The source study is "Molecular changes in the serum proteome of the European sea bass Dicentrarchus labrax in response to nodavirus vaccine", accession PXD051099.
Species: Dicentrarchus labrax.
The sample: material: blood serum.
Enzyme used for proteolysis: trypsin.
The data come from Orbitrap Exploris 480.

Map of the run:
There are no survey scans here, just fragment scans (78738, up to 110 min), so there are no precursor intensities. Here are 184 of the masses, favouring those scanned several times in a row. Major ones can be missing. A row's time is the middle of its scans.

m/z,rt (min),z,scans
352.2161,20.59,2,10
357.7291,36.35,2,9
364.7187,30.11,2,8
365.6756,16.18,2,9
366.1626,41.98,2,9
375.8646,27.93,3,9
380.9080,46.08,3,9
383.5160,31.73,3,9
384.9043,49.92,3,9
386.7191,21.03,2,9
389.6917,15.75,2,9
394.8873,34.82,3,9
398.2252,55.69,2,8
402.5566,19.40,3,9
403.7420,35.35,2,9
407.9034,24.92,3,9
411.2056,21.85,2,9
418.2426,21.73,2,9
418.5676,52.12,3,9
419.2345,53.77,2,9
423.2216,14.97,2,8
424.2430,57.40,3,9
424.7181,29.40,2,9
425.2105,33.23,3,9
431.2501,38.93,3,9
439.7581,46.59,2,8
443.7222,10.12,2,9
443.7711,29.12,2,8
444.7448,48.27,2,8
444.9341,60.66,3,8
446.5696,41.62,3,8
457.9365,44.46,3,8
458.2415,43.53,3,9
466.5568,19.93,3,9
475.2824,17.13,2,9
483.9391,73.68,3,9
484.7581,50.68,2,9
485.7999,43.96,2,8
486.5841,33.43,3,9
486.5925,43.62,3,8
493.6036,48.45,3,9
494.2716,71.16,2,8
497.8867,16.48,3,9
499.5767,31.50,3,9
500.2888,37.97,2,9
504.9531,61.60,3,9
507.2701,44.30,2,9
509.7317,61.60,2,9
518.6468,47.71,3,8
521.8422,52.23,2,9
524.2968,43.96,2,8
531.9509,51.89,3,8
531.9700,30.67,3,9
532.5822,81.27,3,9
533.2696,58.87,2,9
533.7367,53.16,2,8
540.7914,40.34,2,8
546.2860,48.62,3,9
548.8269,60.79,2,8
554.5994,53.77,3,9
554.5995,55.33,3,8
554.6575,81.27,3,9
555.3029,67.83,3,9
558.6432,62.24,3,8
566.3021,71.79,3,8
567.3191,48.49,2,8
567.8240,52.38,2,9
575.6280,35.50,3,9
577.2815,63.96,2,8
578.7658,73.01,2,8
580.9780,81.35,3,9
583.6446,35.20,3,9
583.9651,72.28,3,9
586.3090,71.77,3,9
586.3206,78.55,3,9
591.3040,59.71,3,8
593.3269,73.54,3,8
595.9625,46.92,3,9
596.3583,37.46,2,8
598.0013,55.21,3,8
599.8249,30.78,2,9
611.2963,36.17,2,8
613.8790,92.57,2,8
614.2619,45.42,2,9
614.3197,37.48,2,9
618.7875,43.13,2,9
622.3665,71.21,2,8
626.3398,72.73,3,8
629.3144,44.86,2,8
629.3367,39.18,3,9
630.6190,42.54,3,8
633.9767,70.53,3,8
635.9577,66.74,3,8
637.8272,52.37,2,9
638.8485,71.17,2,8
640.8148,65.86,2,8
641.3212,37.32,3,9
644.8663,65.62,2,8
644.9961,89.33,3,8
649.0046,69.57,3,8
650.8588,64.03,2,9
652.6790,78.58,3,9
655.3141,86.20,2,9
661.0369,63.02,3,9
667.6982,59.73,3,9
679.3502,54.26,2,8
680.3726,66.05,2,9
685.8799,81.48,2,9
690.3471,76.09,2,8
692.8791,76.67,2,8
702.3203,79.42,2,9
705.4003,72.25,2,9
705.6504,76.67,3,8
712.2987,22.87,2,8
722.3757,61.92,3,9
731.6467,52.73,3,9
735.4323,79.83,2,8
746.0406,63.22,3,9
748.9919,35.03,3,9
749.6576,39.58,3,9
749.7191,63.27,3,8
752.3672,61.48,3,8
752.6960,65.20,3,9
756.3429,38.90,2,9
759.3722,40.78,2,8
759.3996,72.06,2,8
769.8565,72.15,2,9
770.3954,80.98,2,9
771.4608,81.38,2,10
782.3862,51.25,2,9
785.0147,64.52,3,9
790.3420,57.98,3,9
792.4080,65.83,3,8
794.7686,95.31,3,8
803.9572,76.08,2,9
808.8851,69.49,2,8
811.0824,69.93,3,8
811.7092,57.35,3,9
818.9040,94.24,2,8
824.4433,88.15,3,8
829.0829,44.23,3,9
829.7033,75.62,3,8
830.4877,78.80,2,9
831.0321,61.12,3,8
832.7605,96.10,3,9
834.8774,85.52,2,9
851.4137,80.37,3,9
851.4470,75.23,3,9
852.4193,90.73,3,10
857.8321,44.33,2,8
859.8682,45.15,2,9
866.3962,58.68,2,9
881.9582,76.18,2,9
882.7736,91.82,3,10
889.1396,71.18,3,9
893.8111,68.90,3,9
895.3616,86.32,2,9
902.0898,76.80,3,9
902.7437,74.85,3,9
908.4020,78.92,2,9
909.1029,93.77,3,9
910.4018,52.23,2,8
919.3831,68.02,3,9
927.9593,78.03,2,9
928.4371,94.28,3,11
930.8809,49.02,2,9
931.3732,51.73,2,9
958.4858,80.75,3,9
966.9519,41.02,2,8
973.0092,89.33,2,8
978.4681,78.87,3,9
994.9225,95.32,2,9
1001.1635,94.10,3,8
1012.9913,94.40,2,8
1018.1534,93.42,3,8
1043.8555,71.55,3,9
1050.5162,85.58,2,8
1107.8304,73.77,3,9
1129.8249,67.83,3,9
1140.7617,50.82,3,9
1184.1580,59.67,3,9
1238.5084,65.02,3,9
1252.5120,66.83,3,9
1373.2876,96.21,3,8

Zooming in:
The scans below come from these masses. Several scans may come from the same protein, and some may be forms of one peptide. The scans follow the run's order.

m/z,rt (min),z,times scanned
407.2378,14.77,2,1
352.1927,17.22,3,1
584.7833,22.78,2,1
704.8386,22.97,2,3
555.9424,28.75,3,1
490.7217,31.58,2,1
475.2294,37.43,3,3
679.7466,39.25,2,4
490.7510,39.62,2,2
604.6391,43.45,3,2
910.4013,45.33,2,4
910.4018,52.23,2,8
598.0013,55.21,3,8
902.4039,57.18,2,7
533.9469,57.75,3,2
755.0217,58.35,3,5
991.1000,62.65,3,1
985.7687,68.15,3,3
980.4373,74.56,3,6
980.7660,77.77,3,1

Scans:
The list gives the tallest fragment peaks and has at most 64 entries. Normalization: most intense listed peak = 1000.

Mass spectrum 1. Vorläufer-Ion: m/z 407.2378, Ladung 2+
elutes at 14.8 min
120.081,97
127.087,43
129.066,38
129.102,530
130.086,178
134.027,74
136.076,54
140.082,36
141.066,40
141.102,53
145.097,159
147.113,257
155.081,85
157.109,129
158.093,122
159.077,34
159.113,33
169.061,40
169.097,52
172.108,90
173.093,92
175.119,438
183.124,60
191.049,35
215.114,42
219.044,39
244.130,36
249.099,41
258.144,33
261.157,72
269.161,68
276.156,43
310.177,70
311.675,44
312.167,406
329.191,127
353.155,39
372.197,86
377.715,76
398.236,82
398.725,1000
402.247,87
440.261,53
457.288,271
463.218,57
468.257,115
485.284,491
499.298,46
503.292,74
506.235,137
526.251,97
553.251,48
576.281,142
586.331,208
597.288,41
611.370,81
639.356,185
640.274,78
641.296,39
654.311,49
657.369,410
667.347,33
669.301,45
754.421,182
Best candidate: RASGIPGR (high, 99%)
Peak annotations:
* 127.087 = internal PG-CO
* 141.066 = internal AS-H2O
* 155.081 = internal PG
* 157.109 = y1-H2O+
* 158.093 = y1-NH3+
* 159.077 = internal AS
* 175.119 = y1+
* 215.114 = y2-NH3+
* 258.144 = internal SGI
* 312.167 = y3-NH3+
* 329.191 = y3+
* 372.197 = b4+
* 398.236 = prec-H2O++
* 398.725 = prec-NH3++
* 457.288 = a5+
* 468.257 = b5-NH3+
* 485.284 = b5+
* 499.298 = y5+
* 586.331 = y6+
* 639.356 = b7+
* 657.369 = y7+

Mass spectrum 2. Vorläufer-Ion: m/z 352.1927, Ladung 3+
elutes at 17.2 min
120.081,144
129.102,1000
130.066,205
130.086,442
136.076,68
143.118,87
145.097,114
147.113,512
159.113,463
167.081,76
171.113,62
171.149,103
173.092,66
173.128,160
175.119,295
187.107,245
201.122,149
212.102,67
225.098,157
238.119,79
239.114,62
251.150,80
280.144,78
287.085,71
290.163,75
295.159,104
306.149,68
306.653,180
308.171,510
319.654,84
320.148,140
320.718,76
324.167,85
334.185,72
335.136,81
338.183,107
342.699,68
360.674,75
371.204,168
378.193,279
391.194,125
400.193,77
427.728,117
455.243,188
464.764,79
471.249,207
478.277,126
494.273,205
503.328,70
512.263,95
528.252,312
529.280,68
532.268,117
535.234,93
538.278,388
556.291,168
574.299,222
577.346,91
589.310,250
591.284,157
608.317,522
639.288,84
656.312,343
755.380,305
Best candidate: ISVVQHSER (high, 99%)
Peak annotations:
* 173.128 = a2+
* 175.119 = y1+
* 201.122 = b2+
* 319.654 = y5-H2O++
* 320.148 = y5-NH3++
* 378.193 = y6++
* 391.194 = y3+
* 427.728 = y7++
* 471.249 = y8++
* 528.252 = y4+
* 639.288 = y5-NH3+
* 656.312 = y5+
* 755.380 = y6+

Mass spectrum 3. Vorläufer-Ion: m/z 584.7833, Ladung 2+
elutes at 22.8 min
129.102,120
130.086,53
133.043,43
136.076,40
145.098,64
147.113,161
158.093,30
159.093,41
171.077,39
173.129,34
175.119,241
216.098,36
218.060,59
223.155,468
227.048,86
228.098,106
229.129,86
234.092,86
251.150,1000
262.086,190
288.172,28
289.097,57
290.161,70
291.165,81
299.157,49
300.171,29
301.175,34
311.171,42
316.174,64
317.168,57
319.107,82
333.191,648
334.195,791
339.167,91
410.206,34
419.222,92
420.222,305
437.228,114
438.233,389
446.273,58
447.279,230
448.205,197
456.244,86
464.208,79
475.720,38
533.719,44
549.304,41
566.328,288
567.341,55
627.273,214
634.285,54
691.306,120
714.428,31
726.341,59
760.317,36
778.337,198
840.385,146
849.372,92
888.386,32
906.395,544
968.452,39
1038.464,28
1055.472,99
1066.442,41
Best candidate: ISQNVYSSDR (fairly high, 90%)
Peak annotations:
* 136.076 = imm. Y
* 158.093 = y1-NH3+
* 173.129 = a2+
* 175.119 = y1+
* 311.171 = b3-H2O+
* 464.208 = y4+
* 475.720 = y8-H2O++
* 627.273 = y5+
* 726.341 = y6+
* 840.385 = y7+
* 968.452 = y8+
* 1055.472 = y9+

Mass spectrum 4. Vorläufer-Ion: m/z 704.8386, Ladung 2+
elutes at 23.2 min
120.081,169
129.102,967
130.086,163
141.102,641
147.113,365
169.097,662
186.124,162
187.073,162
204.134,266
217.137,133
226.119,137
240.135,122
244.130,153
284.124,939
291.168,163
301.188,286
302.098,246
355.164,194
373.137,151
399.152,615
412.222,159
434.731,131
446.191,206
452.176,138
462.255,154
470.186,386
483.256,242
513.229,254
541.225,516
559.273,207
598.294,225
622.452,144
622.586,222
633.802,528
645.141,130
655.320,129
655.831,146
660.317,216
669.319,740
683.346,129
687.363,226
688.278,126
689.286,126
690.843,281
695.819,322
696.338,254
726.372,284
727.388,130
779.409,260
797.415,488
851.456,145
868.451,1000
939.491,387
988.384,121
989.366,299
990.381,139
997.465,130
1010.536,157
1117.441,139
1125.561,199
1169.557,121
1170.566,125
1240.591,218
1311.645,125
Best candidate: GEPAEAGPDGLPGNK (fairly high, 85%)
Peak annotations:
* 129.102 = y1-H2O+
* 130.086 = y1-NH3+
* 147.113 = y1+
* 187.073 = b2+
* 244.130 = y2-NH3+
* 284.124 = b3+
* 355.164 = b4+
* 683.346 = y7-NH3+
* 696.338 = prec-NH3++
* 779.409 = y8-H2O+
* 797.415 = y8+
* 1125.561 = y12+

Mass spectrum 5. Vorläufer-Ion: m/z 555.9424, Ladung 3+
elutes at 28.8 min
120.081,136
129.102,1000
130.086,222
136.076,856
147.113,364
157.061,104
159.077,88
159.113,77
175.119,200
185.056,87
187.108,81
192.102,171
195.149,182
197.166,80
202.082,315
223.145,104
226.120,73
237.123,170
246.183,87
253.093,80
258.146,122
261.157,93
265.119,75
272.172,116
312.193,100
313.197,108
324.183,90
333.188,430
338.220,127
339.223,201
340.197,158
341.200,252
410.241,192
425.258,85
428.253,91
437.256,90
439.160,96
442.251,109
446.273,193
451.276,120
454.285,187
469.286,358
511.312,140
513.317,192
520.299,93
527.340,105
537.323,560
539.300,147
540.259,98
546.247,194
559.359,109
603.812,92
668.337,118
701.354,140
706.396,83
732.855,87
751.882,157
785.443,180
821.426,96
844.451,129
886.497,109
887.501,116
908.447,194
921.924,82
Best candidate: YTGDSFYKDSLKNK (fairly high, 90%)
Peak annotations:
* 120.081 = imm. F
* 129.102 = y1-H2O+
* 130.086 = y1-NH3+
* 136.076 = imm. Y
* 147.113 = y1+
* 237.123 = a2+
* 261.157 = y2+
* 265.119 = b2+
* 701.354 = y12++
* 751.882 = y13++

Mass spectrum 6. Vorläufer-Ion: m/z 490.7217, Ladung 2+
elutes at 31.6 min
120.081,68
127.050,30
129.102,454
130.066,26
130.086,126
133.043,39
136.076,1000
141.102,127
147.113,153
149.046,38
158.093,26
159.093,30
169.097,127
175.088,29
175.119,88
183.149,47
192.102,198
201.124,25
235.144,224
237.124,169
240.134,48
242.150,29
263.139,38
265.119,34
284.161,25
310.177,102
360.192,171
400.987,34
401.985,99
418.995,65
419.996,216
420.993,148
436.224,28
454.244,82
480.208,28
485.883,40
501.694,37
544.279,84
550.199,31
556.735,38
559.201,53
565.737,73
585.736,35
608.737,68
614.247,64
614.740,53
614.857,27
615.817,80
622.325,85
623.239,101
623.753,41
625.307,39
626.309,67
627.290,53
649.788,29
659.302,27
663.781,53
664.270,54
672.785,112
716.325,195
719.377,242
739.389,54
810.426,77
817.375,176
Best candidate: YTGDSFYK (high, 99%)
Peak annotations:
* 120.081 = imm. F
* 129.102 = y1-H2O+
* 130.086 = y1-NH3+
* 136.076 = imm. Y
* 147.113 = y1+
* 237.124 = a2+
* 265.119 = b2+
* 310.177 = y2+
* 544.279 = y4+
* 659.302 = y5+
* 716.325 = y6+
* 817.375 = y7+

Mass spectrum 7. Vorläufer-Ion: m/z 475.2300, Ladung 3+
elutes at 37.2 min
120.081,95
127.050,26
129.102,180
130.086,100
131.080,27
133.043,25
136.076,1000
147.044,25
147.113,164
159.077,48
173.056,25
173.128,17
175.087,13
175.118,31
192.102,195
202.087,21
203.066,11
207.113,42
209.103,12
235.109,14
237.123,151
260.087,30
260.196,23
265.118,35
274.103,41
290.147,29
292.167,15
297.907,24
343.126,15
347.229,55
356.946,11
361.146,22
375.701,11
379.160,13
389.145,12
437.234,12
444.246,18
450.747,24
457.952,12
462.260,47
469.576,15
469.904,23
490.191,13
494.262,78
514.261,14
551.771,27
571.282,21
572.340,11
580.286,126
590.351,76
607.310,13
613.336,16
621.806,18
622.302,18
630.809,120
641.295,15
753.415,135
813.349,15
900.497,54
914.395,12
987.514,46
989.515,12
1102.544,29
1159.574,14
Compared with scan 5, this peptide measures about 242.14 Da lighter. Recurring here: scan 5's b2+ and y1+. Shifted by that mass, divided by the ion's charge: scan 5's y12++ to 580.286 (y10++ here), y13++ to 630.809 (y11++ here).
Best candidate: YTGDSFYKDSLK (high, 99%)
Peak annotations:
* 120.081 = imm. F
* 129.102 = y1-H2O+
* 130.086 = y1-NH3+
* 131.080 = internal TG-CO
* 136.076 = imm. Y
* 147.113 = y1+
* 159.077 = internal TG
* 173.056 = internal GD
* 203.066 = internal DS
* 207.113 = internal SF-CO
* 235.109 = internal SF
* 237.123 = a2+
* 260.087 = internal GDS
* 260.196 = y2+
* 265.118 = b2+
* 274.103 = internal TGD
* 292.167 = internal YK
* 347.229 = y3+
* 444.246 = y4-H2O+
* 450.747 = y7++
* 462.260 = y4+
* 494.262 = y8++
* 551.771 = y9++
* 571.282 = y10-H2O++
* 572.340 = y5-H2O+
* 580.286 = y10++
* 590.351 = y5+
* 621.806 = y11-H2O++
* 622.302 = y11-NH3++
* 630.809 = y11++
* 753.415 = y6+
* 987.514 = y8+
* 1102.544 = y9+
* 1159.574 = y10+

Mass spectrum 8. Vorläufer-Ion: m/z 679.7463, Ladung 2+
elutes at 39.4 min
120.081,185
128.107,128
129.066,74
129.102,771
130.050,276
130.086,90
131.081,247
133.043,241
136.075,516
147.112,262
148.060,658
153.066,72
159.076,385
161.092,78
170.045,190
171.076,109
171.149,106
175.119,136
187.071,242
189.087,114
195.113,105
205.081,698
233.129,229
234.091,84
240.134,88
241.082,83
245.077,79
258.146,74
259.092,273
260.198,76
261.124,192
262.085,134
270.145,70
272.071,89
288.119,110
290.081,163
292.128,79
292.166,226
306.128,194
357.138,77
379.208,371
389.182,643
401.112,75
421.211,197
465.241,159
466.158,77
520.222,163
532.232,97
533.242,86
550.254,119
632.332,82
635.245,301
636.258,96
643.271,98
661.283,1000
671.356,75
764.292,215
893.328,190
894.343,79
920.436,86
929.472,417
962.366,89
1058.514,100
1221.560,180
Best candidate: PYQMDEEC(+57.02)TGE (high, 99%)
Peak annotations:
* 130.050 = y1-H2O+
* 133.043 = imm. C(cam)
* 136.075 = imm. Y
* 148.060 = y1+
* 187.071 = y2-H2O+
* 205.081 = y2+
* 233.129 = a2+
* 261.124 = b2+
* 288.119 = y3-H2O+
* 306.128 = y3+
* 389.182 = b3+
* 466.158 = y4+
* 520.222 = b4+
* 635.245 = b5+
* 764.292 = b6+
* 893.328 = b7+

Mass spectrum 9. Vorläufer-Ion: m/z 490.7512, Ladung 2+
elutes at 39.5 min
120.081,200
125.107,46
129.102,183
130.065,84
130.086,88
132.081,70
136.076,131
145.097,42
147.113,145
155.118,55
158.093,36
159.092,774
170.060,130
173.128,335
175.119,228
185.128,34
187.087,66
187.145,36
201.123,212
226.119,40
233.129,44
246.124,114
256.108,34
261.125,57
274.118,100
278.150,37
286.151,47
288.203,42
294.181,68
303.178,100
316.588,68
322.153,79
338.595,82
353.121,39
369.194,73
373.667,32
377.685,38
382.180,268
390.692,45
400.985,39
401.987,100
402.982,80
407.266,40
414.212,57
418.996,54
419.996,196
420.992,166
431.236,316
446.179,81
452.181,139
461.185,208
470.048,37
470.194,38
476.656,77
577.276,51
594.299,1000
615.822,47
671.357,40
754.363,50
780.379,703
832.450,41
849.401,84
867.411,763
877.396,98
Best candidate: LSWYQQR (fairly high, 95%)
Peak annotations:
* 136.076 = imm. Y
* 158.093 = y1-NH3+
* 159.092 = imm. W
* 173.128 = a2+
* 175.119 = y1+
* 201.123 = b2+
* 246.124 = internal SW-CO
* 256.108 = internal SW-H2O
* 274.118 = internal SW
* 286.151 = y2-NH3+
* 303.178 = y2+
* 369.194 = b3-H2O+
* 382.180 = y5-NH3++
* 390.692 = y5++
* 414.212 = y3-NH3+
* 431.236 = y3+
* 577.276 = y4-NH3+
* 594.299 = y4+
* 780.379 = y5+
* 849.401 = y6-H2O+
* 867.411 = y6+

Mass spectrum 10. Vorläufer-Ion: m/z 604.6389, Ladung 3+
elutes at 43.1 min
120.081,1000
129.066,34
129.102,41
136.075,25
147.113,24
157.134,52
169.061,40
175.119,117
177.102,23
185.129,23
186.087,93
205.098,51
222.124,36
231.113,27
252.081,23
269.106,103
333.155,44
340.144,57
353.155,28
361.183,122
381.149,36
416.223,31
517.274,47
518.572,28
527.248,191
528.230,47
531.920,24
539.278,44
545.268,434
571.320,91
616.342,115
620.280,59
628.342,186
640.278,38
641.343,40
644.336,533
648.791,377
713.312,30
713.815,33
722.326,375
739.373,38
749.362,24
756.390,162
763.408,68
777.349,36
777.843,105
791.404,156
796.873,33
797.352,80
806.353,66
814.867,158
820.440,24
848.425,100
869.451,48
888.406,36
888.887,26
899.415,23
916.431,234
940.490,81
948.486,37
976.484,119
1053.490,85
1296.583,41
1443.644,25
Best candidate: unassigned

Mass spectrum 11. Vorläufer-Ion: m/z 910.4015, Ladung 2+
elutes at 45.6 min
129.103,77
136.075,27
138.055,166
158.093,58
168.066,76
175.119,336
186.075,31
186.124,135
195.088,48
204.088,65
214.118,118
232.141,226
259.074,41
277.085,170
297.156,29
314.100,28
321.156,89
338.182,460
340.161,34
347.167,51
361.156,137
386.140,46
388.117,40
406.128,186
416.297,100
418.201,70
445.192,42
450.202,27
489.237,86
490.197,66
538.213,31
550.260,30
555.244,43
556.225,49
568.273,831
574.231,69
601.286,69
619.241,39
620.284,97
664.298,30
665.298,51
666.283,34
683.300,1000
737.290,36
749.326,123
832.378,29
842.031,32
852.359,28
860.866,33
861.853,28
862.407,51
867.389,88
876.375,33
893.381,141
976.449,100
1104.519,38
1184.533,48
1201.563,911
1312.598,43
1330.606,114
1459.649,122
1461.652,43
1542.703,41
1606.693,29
Best candidate: NVM(+15.99)EEPQNLEMAADGR (high, 99%)
Peak annotations:
* 158.093 = y1-NH3+
* 175.119 = y1+
* 186.124 = a2+
* 214.118 = b2+
* 232.141 = y2+
* 259.074 = internal M(+15.99)E-H2O
* 277.085 = internal M(+15.99)E
* 297.156 = b3-CH4SO+
* 340.161 = internal PQN
* 347.167 = y3+
* 361.156 = b3+
* 388.117 = internal M(+15.99)EE-H2O
* 406.128 = internal M(+15.99)EE
* 418.201 = y4+
* 489.237 = y5+
* 490.197 = b4+
* 555.244 = b5-CH4SO+
* 601.286 = y11++
* 619.241 = b5+
* 620.284 = y6+
* 749.326 = y7+
* 862.407 = y8+
* 976.449 = y9+
* 1104.519 = y10+
* 1184.533 = y11-NH3+
* 1201.563 = y11+
* 1312.598 = y12-H2O+
* 1330.606 = y12+
* 1459.649 = y13+
* 1606.693 = y14+

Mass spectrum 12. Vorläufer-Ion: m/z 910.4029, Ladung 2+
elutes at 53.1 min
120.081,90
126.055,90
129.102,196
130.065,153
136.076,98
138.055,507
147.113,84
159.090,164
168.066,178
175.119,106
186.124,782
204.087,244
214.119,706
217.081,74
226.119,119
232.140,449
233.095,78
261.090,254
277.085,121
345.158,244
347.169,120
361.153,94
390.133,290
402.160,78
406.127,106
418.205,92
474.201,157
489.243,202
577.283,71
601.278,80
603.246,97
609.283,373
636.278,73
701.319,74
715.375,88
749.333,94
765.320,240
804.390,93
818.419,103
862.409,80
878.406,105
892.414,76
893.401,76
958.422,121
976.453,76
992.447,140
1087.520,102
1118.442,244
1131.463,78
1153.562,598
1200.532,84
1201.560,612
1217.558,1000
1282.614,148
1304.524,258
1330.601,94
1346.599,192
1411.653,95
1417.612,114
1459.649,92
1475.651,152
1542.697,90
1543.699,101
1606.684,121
The same precursor as scan 11, but 7 min later. A modification may sit on another residue here, which would move the fragments between the two sites. Shared peaks include scan 11's b2+, y1+, y2+, y3+, y4+, y5+ and y14+.
Best candidate: NVMEEPQNLEM(+15.99)AADGR (high, 99%)
Peak annotations:
* 175.119 = y1+
* 186.124 = a2+
* 214.119 = b2+
* 226.119 = internal PQ
* 232.140 = y2+
* 233.095 = internal ME-CO
* 261.090 = internal ME
* 277.085 = internal EM(+15.99)
* 345.158 = b3+
* 347.169 = y3+
* 390.133 = internal MEE
* 418.205 = y4+
* 474.201 = b4+
* 489.243 = y5+
* 577.283 = y11-CH4SO++
* 603.246 = b5+
* 609.283 = y11++
* 636.278 = y6+
* 701.319 = y7-CH4SO+
* 765.320 = y7+
* 878.406 = y8+
* 992.447 = y9+
* 1153.562 = y11-CH4SO+
* 1200.532 = y11-NH3+
* 1217.558 = y11+
* 1346.599 = y12+
* 1411.653 = y13-CH4SO+
* 1475.651 = y13+
* 1606.684 = y14+

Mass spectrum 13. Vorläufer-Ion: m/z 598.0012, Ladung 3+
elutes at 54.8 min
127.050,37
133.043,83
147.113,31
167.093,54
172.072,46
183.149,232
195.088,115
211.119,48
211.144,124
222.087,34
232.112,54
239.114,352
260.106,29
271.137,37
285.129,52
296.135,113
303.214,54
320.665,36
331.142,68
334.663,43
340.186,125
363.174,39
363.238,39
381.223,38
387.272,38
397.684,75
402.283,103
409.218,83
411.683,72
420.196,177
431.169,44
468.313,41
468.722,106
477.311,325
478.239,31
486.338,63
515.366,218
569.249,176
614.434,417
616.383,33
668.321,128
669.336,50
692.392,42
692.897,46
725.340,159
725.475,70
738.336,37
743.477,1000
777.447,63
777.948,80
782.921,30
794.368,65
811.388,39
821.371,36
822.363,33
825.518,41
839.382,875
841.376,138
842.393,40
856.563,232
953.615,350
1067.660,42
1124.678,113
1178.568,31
Best candidate: THGIC(+57.02)VGNPLEVIVRK (medium, 75%)
Peak annotations:
* 133.043 = imm. C(cam)
* 147.113 = y1+
* 167.093 = internal HG-CO
* 172.072 = internal GN
* 183.149 = internal PL-CO
* 195.088 = internal HG
* 211.119 = a2+
* 211.144 = internal PL
* 232.112 = internal C(+57.02)V-CO
* 239.114 = b2+
* 260.106 = internal C(+57.02)V
* 271.137 = internal VGN
* 285.129 = b5++
* 296.135 = b3+
* 303.214 = y2+
* 331.142 = internal GIC(+57.02)
* 334.663 = b6++
* 340.186 = internal PLE
* 363.174 = b7++
* 363.238 = y6-H2O++
* 381.223 = a4+
* 402.283 = y3+
* 409.218 = b4+
* 411.683 = b8-NH3++
* 420.196 = b8++
* 431.169 = internal C(+57.02)VGN
* 468.722 = b9++
* 477.311 = y8++
* 515.366 = y4+
* 569.249 = b5+
* 614.434 = y5+
* 668.321 = b6+
* 692.392 = y12++
* 692.897 = y12++ M+1
* 725.340 = b7+
* 743.477 = y6+
* 777.447 = y14++
* 777.948 = y14++ M+1
* 811.388 = a8+
* 821.371 = b8-H2O+
* 822.363 = b8-NH3+
* 839.382 = b8+
* 856.563 = y7+
* 953.615 = y8+
* 1067.660 = y9+
* 1124.678 = y10+
* 1178.568 = b11+

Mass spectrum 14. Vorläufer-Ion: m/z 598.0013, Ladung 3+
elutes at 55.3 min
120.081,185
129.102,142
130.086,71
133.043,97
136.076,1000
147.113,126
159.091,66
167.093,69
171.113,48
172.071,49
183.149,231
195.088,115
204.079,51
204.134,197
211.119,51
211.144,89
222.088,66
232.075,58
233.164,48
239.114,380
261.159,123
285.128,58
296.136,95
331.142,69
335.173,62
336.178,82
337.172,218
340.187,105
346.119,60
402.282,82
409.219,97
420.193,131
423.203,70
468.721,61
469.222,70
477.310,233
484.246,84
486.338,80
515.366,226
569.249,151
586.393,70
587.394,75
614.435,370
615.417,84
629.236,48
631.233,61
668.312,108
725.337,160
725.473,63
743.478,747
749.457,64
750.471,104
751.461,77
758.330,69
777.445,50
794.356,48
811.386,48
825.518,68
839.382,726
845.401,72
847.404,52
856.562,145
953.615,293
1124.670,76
Best candidate: THGIC(+57.02)VGNPLEVIVRK (medium, 75%)
Peak annotations:
* 129.102 = y1-H2O+
* 130.086 = y1-NH3+
* 133.043 = imm. C(cam)
* 147.113 = y1+
* 167.093 = internal HG-CO
* 171.113 = internal GI
* 172.071 = internal GN
* 183.149 = internal PL-CO
* 195.088 = internal HG
* 211.119 = a2+
* 211.144 = internal PL
* 239.114 = b2+
* 285.128 = b5++
* 296.136 = b3+
* 331.142 = internal GIC(+57.02)
* 340.187 = internal PLE
* 402.282 = y3+
* 409.219 = b4+
* 420.193 = b8++
* 468.721 = b9++
* 469.222 = b9++ M+1
* 477.310 = y8++
* 515.366 = y4+
* 569.249 = b5+
* 614.435 = y5+
* 668.312 = b6+
* 725.337 = b7+
* 725.473 = y6-H2O+
* 743.478 = y6+
* 777.445 = y14++
* 811.386 = a8+
* 839.382 = b8+
* 856.562 = y7+
* 953.615 = y8+
* 1124.670 = y10+

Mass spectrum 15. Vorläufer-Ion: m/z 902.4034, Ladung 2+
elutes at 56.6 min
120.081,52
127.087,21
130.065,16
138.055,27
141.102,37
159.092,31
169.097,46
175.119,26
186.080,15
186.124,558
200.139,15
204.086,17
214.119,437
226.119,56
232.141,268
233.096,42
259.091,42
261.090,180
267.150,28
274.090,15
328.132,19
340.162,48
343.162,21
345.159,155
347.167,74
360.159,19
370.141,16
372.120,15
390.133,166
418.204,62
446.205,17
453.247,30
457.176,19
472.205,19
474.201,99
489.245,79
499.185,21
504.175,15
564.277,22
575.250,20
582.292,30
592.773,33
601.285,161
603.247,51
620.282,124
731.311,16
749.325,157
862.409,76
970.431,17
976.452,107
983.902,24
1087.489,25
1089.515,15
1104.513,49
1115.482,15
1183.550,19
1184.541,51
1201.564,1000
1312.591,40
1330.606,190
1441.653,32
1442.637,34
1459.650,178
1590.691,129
Compared with scan 11, the neutral mass is about 16.00 Da lighter. The peaks in common include scan 11's y7+, y8+, y9+, y10+, y11+, y11++, y12+ and y13+. Shifted by that mass: that scan's b3+ to 345.159, b4+ to 474.201, b5+ to 603.247, y14+ to 1590.691.
Best candidate: NVMEEPQNLEMAADGR (high, 99%)
Peak annotations:
* 175.119 = y1+
* 186.124 = a2+
* 214.119 = b2+
* 226.119 = internal PQ
* 232.141 = y2+
* 233.096 = internal ME-CO
* 259.091 = internal EE
* 261.090 = internal ME
* 328.132 = b3-NH3+
* 340.162 = internal PQN
* 345.159 = b3+
* 347.167 = y3+
* 360.159 = internal VME
* 372.120 = internal MEE-H2O
* 390.133 = internal MEE
* 418.204 = y4+
* 446.205 = a4+
* 453.247 = internal PQNL
* 457.176 = b4-NH3+
* 474.201 = b4+
* 489.245 = y5+
* 575.250 = a5+
* 582.292 = internal PQNLE
* 592.773 = y11-NH3++
* 601.285 = y11++
* 603.247 = b5+
* 620.282 = y6+
* 731.311 = y7-H2O+
* 749.325 = y7+
* 862.409 = y8+
* 976.452 = y9+
* 1087.489 = y10-NH3+
* 1104.513 = y10+
* 1183.550 = y11-H2O+
* 1201.564 = y11+
* 1312.591 = y12-H2O+
* 1330.606 = y12+
* 1459.650 = y13+
* 1590.691 = y14+

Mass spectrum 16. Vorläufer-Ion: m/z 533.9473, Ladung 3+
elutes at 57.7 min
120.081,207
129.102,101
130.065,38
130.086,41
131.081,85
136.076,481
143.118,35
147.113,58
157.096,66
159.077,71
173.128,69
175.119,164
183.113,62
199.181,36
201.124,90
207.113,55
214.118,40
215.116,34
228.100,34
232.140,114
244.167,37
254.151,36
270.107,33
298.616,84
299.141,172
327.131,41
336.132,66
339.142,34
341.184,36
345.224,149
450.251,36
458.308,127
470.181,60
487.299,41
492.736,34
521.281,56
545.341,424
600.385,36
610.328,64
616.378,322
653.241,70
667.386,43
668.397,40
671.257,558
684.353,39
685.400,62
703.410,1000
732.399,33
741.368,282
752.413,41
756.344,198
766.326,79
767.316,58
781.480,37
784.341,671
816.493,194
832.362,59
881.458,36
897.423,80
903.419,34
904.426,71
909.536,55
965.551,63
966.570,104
Best candidate: HSNMSGGLISASLLGR (high, 99%)
Peak annotations:
* 131.081 = internal SA-CO
* 159.077 = internal SA
* 173.128 = internal IS-CO
* 175.119 = y1+
* 183.113 = internal IS-H2O
* 201.124 = internal IS
* 215.116 = y2-NH3+
* 232.140 = y2+
* 270.107 = b5-H2O++
* 298.616 = b6-H2O++
* 336.132 = b7++
* 339.142 = b3+
* 345.224 = y3+
* 458.308 = y4+
* 470.181 = b4+
* 492.736 = b10++
* 545.341 = y5+
* 616.378 = y6+
* 653.241 = b7-H2O+
* 671.257 = b7+
* 685.400 = y7-H2O+
* 703.410 = y7+
* 756.344 = a8+
* 766.326 = b8-H2O+
* 767.316 = b8-NH3+
* 784.341 = b8+
* 816.493 = y8+
* 897.423 = b9+

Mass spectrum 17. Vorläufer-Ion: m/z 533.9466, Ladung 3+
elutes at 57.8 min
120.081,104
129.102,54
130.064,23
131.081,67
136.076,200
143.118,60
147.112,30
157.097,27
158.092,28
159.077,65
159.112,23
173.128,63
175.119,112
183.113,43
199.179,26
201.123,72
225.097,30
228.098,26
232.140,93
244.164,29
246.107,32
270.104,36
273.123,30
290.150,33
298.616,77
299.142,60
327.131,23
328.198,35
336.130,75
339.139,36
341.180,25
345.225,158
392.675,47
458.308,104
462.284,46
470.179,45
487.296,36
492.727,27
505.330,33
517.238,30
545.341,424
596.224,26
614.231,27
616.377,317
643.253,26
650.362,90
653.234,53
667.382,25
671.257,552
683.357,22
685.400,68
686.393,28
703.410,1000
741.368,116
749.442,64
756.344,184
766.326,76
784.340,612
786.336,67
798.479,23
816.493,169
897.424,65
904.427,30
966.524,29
Same precursor as scan 16 and at about the same time. Shared peaks include scan 16's y1+, y2+, y3+, y4+, y5+, y6+, y7+ and y8+.
Best candidate: HSNMSGGLISASLLGR (high, 99%)
Peak annotations:
* 131.081 = internal SA-CO
* 158.092 = y1-NH3+
* 159.077 = internal SA
* 173.128 = internal IS-CO
* 175.119 = y1+
* 183.113 = internal IS-H2O
* 201.123 = internal IS
* 225.097 = b2+
* 228.098 = internal SAS-H2O
* 232.140 = y2+
* 246.107 = internal SAS
* 270.104 = b5-H2O++
* 298.616 = b6-H2O++
* 327.131 = b7-H2O++
* 328.198 = y3-NH3+
* 336.130 = b7++
* 339.139 = b3+
* 345.225 = y3+
* 392.675 = b8++
* 458.308 = y4+
* 470.179 = b4+
* 492.727 = b10++
* 545.341 = y5+
* 596.224 = b6-H2O+
* 614.231 = b6+
* 616.377 = y6+
* 671.257 = b7+
* 685.400 = y7-H2O+
* 703.410 = y7+
* 756.344 = a8+
* 766.326 = b8-H2O+
* 784.340 = b8+
* 798.479 = y8-H2O+
* 816.493 = y8+
* 897.424 = b9+

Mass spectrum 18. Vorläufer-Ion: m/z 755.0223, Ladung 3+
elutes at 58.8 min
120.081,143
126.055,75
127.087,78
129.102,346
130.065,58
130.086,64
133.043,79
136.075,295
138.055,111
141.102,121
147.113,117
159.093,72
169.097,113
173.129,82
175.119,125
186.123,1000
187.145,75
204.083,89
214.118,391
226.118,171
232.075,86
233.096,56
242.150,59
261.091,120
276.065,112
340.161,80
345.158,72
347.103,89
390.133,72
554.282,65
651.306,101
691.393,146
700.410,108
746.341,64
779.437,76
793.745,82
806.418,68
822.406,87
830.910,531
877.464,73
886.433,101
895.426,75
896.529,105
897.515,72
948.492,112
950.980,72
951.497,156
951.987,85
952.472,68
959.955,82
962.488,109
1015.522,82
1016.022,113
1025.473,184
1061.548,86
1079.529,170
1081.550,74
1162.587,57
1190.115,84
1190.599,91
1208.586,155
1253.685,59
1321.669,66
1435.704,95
Against scan 15, the neutral mass is about 459.25 Da heavier. Recurring here: scan 15's b2+ and b3+. Moved by the same mass: that scan's y2+ to 691.393 (y6+ here), y3+ to 806.418 (y7+ here), y4+ to 877.464 (y8+ here), y5+ to 948.492 (y9+ here), y6+ to 1079.529 (y10+ here).
Best candidate: NVMEEPQNLEMAADGRVTMK (high, 99%)
Peak annotations:
* 129.102 = y1-H2O+
* 130.086 = y1-NH3+
* 147.113 = y1+
* 186.123 = a2+
* 214.118 = b2+
* 226.118 = internal PQ
* 233.096 = internal TM
* 261.091 = internal ME
* 340.161 = internal PQN
* 345.158 = b3+
* 390.133 = internal MEE
* 691.393 = y6+
* 806.418 = y7+
* 822.406 = y15-NH3++
* 830.910 = y15++
* 877.464 = y8+
* 886.433 = y16-H2O++
* 895.426 = y16++
* 948.492 = y9+
* 959.955 = y17++
* 1025.473 = y18++
* 1079.529 = y10+
* 1208.586 = y11+
* 1321.669 = y12+
* 1435.704 = y13+

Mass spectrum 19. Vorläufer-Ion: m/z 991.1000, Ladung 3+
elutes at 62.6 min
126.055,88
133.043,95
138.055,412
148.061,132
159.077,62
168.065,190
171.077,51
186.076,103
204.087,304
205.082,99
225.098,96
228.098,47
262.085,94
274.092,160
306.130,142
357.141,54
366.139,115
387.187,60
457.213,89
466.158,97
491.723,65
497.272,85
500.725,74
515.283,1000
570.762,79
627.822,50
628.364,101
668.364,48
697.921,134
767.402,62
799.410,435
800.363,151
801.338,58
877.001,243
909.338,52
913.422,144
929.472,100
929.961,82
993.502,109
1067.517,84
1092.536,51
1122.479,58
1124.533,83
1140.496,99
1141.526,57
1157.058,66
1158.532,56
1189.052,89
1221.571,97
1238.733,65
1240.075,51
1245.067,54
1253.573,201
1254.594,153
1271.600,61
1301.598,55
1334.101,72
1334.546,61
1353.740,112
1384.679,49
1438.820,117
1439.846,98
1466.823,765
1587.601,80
Compared with scan 8, the neutral mass is about 1612.80 Da heavier. Shared peaks include scan 8's y1+, y2+, y3+ and y4+.
Best candidate: HSNM(+15.99)SGGLISASLLGRPYQM(+15.99)DEEC(+57.02)TGE (high, 99%)
Peak annotations:
* 133.043 = imm. C(cam)
* 148.061 = y1+
* 205.082 = y2+
* 225.098 = b2+
* 306.130 = y3+
* 457.213 = b9++
* 466.158 = y4+
* 491.723 = b10-H2O++
* 500.725 = b10++
* 570.762 = b12-H2O++
* 799.410 = b16++
* 913.422 = b9+
* 929.472 = b18++
* 993.502 = b19++
* 1124.533 = b21++
* 1140.496 = b12-H2O+
* 1158.532 = b12+
* 1189.052 = b22++
* 1245.067 = b23-NH3++
* 1253.573 = b23++
* 1254.594 = b13-NH3+
* 1271.600 = b13+
* 1384.679 = b14+
* 1587.601 = y13+

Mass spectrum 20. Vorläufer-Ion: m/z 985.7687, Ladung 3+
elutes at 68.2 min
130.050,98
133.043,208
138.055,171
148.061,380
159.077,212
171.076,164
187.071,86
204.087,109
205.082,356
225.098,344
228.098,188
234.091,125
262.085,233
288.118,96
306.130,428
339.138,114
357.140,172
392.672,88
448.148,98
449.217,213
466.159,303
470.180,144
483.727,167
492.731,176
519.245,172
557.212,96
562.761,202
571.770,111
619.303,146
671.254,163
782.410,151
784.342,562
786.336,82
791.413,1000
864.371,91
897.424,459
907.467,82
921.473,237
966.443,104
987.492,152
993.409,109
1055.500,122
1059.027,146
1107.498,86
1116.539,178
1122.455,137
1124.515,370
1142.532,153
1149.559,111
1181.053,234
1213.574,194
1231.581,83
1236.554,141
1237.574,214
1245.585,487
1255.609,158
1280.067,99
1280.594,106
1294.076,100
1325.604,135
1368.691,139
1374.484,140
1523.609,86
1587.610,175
Relative to scan 19, the neutral mass is about 15.99 Da lighter. Shared peaks include scan 19's b2+, y1+, y2+, y3+, y4+ and y13+. Shifted by that mass, divided by the ion's charge: scan 19's b9+ to 897.424, b9++ to 449.217, b10++ to 492.731, b12+ to 1142.532, b13+ to 1255.609.
Best candidate: HSNMSGGLISASLLGRPYQM(+15.99)DEEC(+57.02)TGE (high, 99%)
Peak annotations:
* 130.050 = y1-H2O+
* 133.043 = imm. C(cam)
* 148.061 = y1+
* 159.077 = internal SA
* 187.071 = y2-H2O+
* 205.082 = y2+
* 225.098 = b2+
* 234.091 = internal C(+57.02)T-CO
* 262.085 = internal C(+57.02)T
* 288.118 = y3-H2O+
* 306.130 = y3+
* 339.138 = b3+
* 392.672 = b8++
* 448.148 = y4-H2O+
* 449.217 = b9++
* 466.159 = y4+
* 470.180 = b4+
* 483.727 = b10-H2O++
* 492.731 = b10++
* 519.245 = b11-H2O++
* 557.212 = b5+
* 562.761 = b12-H2O++
* 571.770 = b12++
* 619.303 = b13-H2O++
* 671.254 = b7+
* 782.410 = b16-H2O++
* 784.342 = b8+
* 791.413 = b16++
* 897.424 = b9+
* 921.473 = b18++
* 966.443 = b10-H2O+
* 1055.500 = b11+
* 1059.027 = b20++
* 1116.539 = b21++
* 1124.515 = b12-H2O+
* 1142.532 = b12+
* 1181.053 = b22++
* 1236.554 = b23-H2O++
* 1245.585 = b23++
* 1255.609 = b13+
* 1325.604 = b24++
* 1368.691 = b14+
* 1374.484 = y11+
* 1523.609 = y13-CH4SO+
* 1587.610 = y13+

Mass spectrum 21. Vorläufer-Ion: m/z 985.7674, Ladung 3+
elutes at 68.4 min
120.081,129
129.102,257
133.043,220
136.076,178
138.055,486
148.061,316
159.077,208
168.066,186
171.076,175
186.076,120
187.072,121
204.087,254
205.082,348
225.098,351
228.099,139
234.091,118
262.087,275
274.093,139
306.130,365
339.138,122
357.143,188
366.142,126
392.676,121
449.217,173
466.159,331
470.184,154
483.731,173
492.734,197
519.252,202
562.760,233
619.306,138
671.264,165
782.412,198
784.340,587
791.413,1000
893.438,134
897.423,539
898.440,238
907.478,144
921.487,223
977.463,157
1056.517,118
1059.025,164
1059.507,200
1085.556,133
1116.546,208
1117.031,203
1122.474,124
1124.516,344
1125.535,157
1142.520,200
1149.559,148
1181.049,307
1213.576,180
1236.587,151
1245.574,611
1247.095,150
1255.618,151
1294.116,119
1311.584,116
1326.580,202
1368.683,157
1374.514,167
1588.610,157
Same precursor as scan 20 and at about the same time. Recurring here: scan 20's b20++, b21++, b22++, b23++, y1+, y2+, y3+ and y4+.
Best candidate: HSNMSGGLISASLLGRPYQM(+15.99)DEEC(+57.02)TGE (high, 99%)
Peak annotations:
* 133.043 = imm. C(cam)
* 136.076 = imm. Y
* 148.061 = y1+
* 159.077 = internal SA
* 187.072 = y2-H2O+
* 205.082 = y2+
* 225.098 = b2+
* 234.091 = internal C(+57.02)T-CO
* 262.087 = internal C(+57.02)T
* 306.130 = y3+
* 339.138 = b3+
* 392.676 = b8++
* 449.217 = b9++
* 466.159 = y4+
* 470.184 = b4+
* 483.731 = b10-H2O++
* 492.734 = b10++
* 519.252 = b11-H2O++
* 562.760 = b12-H2O++
* 619.306 = b13-H2O++
* 671.264 = b7+
* 782.412 = b16-H2O++
* 784.340 = b8+
* 791.413 = b16++
* 897.423 = b9+
* 921.487 = b18++
* 1059.025 = b20++
* 1116.546 = b21++
* 1124.516 = b12-H2O+
* 1142.520 = b12+
* 1181.049 = b22++
* 1236.587 = b23-H2O++
* 1245.574 = b23++
* 1255.618 = b13+
* 1368.683 = b14+

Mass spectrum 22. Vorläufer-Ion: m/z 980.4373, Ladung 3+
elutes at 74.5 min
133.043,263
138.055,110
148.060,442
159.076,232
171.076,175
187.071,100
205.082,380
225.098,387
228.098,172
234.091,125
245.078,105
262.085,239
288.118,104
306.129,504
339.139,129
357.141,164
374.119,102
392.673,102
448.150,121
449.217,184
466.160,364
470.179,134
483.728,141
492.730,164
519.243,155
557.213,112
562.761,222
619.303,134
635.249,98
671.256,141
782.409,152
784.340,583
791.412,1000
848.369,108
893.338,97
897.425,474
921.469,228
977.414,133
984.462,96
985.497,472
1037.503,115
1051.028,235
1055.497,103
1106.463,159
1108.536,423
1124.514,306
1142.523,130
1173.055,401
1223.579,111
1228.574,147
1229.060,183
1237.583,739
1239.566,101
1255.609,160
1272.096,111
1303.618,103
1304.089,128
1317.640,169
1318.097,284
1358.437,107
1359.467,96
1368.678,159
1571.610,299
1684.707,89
Against scan 21, this peptide measures about 15.99 Da lighter. Shared peaks include that scan's b12+, b13+, b16++, b18++, y1+, y2+, y3+ and y4+. Moved by the same mass, divided by the ion's charge: that scan's b20++ to 1051.028, b21++ to 1108.536, b22++ to 1173.055, b23++ to 1237.583.
Best candidate: HSNMSGGLISASLLGRPYQMDEEC(+57.02)TGE (high, 99%)
Peak annotations:
* 133.043 = imm. C(cam)
* 148.060 = y1+
* 159.076 = internal SA
* 187.071 = y2-H2O+
* 205.082 = y2+
* 225.098 = b2+
* 234.091 = internal C(+57.02)T-CO
* 245.078 = internal DE
* 262.085 = internal C(+57.02)T
* 288.118 = y3-H2O+
* 306.129 = y3+
* 339.139 = b3+
* 374.119 = internal DEE
* 392.673 = b8++
* 448.150 = y4-H2O+
* 449.217 = b9++
* 466.160 = y4+
* 470.179 = b4+
* 483.728 = b10-H2O++
* 492.730 = b10++
* 519.243 = b11-H2O++
* 557.213 = b5+
* 562.761 = b12-H2O++
* 619.303 = b13-H2O++
* 635.249 = internal PYQMD
* 671.256 = b7+
* 782.409 = b16-H2O++
* 784.340 = b8+
* 791.412 = b16++
* 897.425 = b9+
* 921.469 = b18++
* 984.462 = b10+
* 985.497 = b19++
* 1051.028 = b20++
* 1055.497 = b11+
* 1108.536 = b21++
* 1124.514 = b12-H2O+
* 1142.523 = b12+
* 1173.055 = b22++
* 1228.574 = b23-H2O++
* 1229.060 = b23-NH3++
* 1237.583 = b23++
* 1255.609 = b13+
* 1571.610 = y13+
* 1684.707 = y14+

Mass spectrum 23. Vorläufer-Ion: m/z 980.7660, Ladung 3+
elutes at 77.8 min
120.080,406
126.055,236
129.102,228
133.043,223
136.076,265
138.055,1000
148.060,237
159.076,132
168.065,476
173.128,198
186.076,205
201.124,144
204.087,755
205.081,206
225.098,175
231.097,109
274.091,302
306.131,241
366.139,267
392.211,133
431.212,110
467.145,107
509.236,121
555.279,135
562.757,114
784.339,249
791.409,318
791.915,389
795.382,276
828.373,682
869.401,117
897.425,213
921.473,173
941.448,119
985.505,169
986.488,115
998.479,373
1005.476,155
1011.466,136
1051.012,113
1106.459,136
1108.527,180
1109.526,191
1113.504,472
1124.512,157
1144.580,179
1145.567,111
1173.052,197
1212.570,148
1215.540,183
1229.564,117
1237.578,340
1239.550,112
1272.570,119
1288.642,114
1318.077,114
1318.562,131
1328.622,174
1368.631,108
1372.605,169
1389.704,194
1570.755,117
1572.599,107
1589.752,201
Best candidate: unassigned

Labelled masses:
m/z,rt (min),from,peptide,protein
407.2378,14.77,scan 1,RASGIPGR,Ig-like domain-containing protein (A0A8P4GCQ6)
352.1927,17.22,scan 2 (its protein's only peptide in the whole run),ISVVQHSER,Collagen type VI alpha 3 chain (A0A8C4H2E7) (rests on one peptide)
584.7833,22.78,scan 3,ISQNVYSSDR,Ig-like domain-containing protein (A0A8P4GCQ6)
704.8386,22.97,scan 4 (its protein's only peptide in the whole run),GEPAEAGPDGLPGNK,si:dkey-61l1.4 (rests on one peptide)
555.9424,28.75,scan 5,YTGDSFYKDSLKNK,IgD heavy chain transmembrane form (A0A2H4FY98)
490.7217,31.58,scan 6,YTGDSFYK,IgD heavy chain transmembrane form (A0A2H4FY98)
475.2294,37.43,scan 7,YTGDSFYKDSLK,IgD heavy chain transmembrane form (A0A2H4FY98)
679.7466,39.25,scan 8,PYQMDEEC(+57.02)TGE,Biotinidase (A0A8C4ELY3)
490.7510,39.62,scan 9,LSWYQQR,Ig-like domain-containing protein (A0A8P4GCQ6)
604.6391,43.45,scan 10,unknown,-
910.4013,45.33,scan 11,NVM(+15.99)EEPQNLEMAADGR,Biotinidase (A0A8C4ELY3)
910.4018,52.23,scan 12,NVMEEPQNLEM(+15.99)AADGR,Biotinidase (A0A8C4ELY3)
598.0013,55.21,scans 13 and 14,THGIC(+57.02)VGNPLEVIVRK (uncertain),-
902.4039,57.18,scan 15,NVMEEPQNLEMAADGR,Biotinidase (A0A8C4ELY3)
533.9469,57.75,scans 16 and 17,HSNMSGGLISASLLGR,Biotinidase (A0A8C4ELY3)
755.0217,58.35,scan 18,NVMEEPQNLEMAADGRVTMK,Biotinidase (A0A8C4ELY3)
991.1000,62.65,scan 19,HSNM(+15.99)SGGLISASLLGRPYQM(+15.99)DEEC(+57.02)TGE,Biotinidase (A0A8C4ELY3)
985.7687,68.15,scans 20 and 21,HSNMSGGLISASLLGRPYQM(+15.99)DEEC(+57.02)TGE,Biotinidase (A0A8C4ELY3)
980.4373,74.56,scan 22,HSNMSGGLISASLLGRPYQMDEEC(+57.02)TGE,Biotinidase (A0A8C4ELY3)
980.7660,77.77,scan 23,unknown,-

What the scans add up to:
- Scans 1, 3 and 9: 3 peptides of Ig-like domain-containing protein (A0A8P4GCQ6). These scans cover residues 40-56 and 71-78 of its 160 residues.
- Scans 5, 6 and 7: 3 peptides of IgD heavy chain transmembrane form (A0A2H4FY98). These scans cover residues 68-81 of its 997 residues.
- Scans 8, 11, 12, 15, 16, 17, 18, 19, 20, 21 and 22: 5 peptides of Biotinidase (A0A8C4ELY3). These scans cover residues 491-537 of its 537 residues.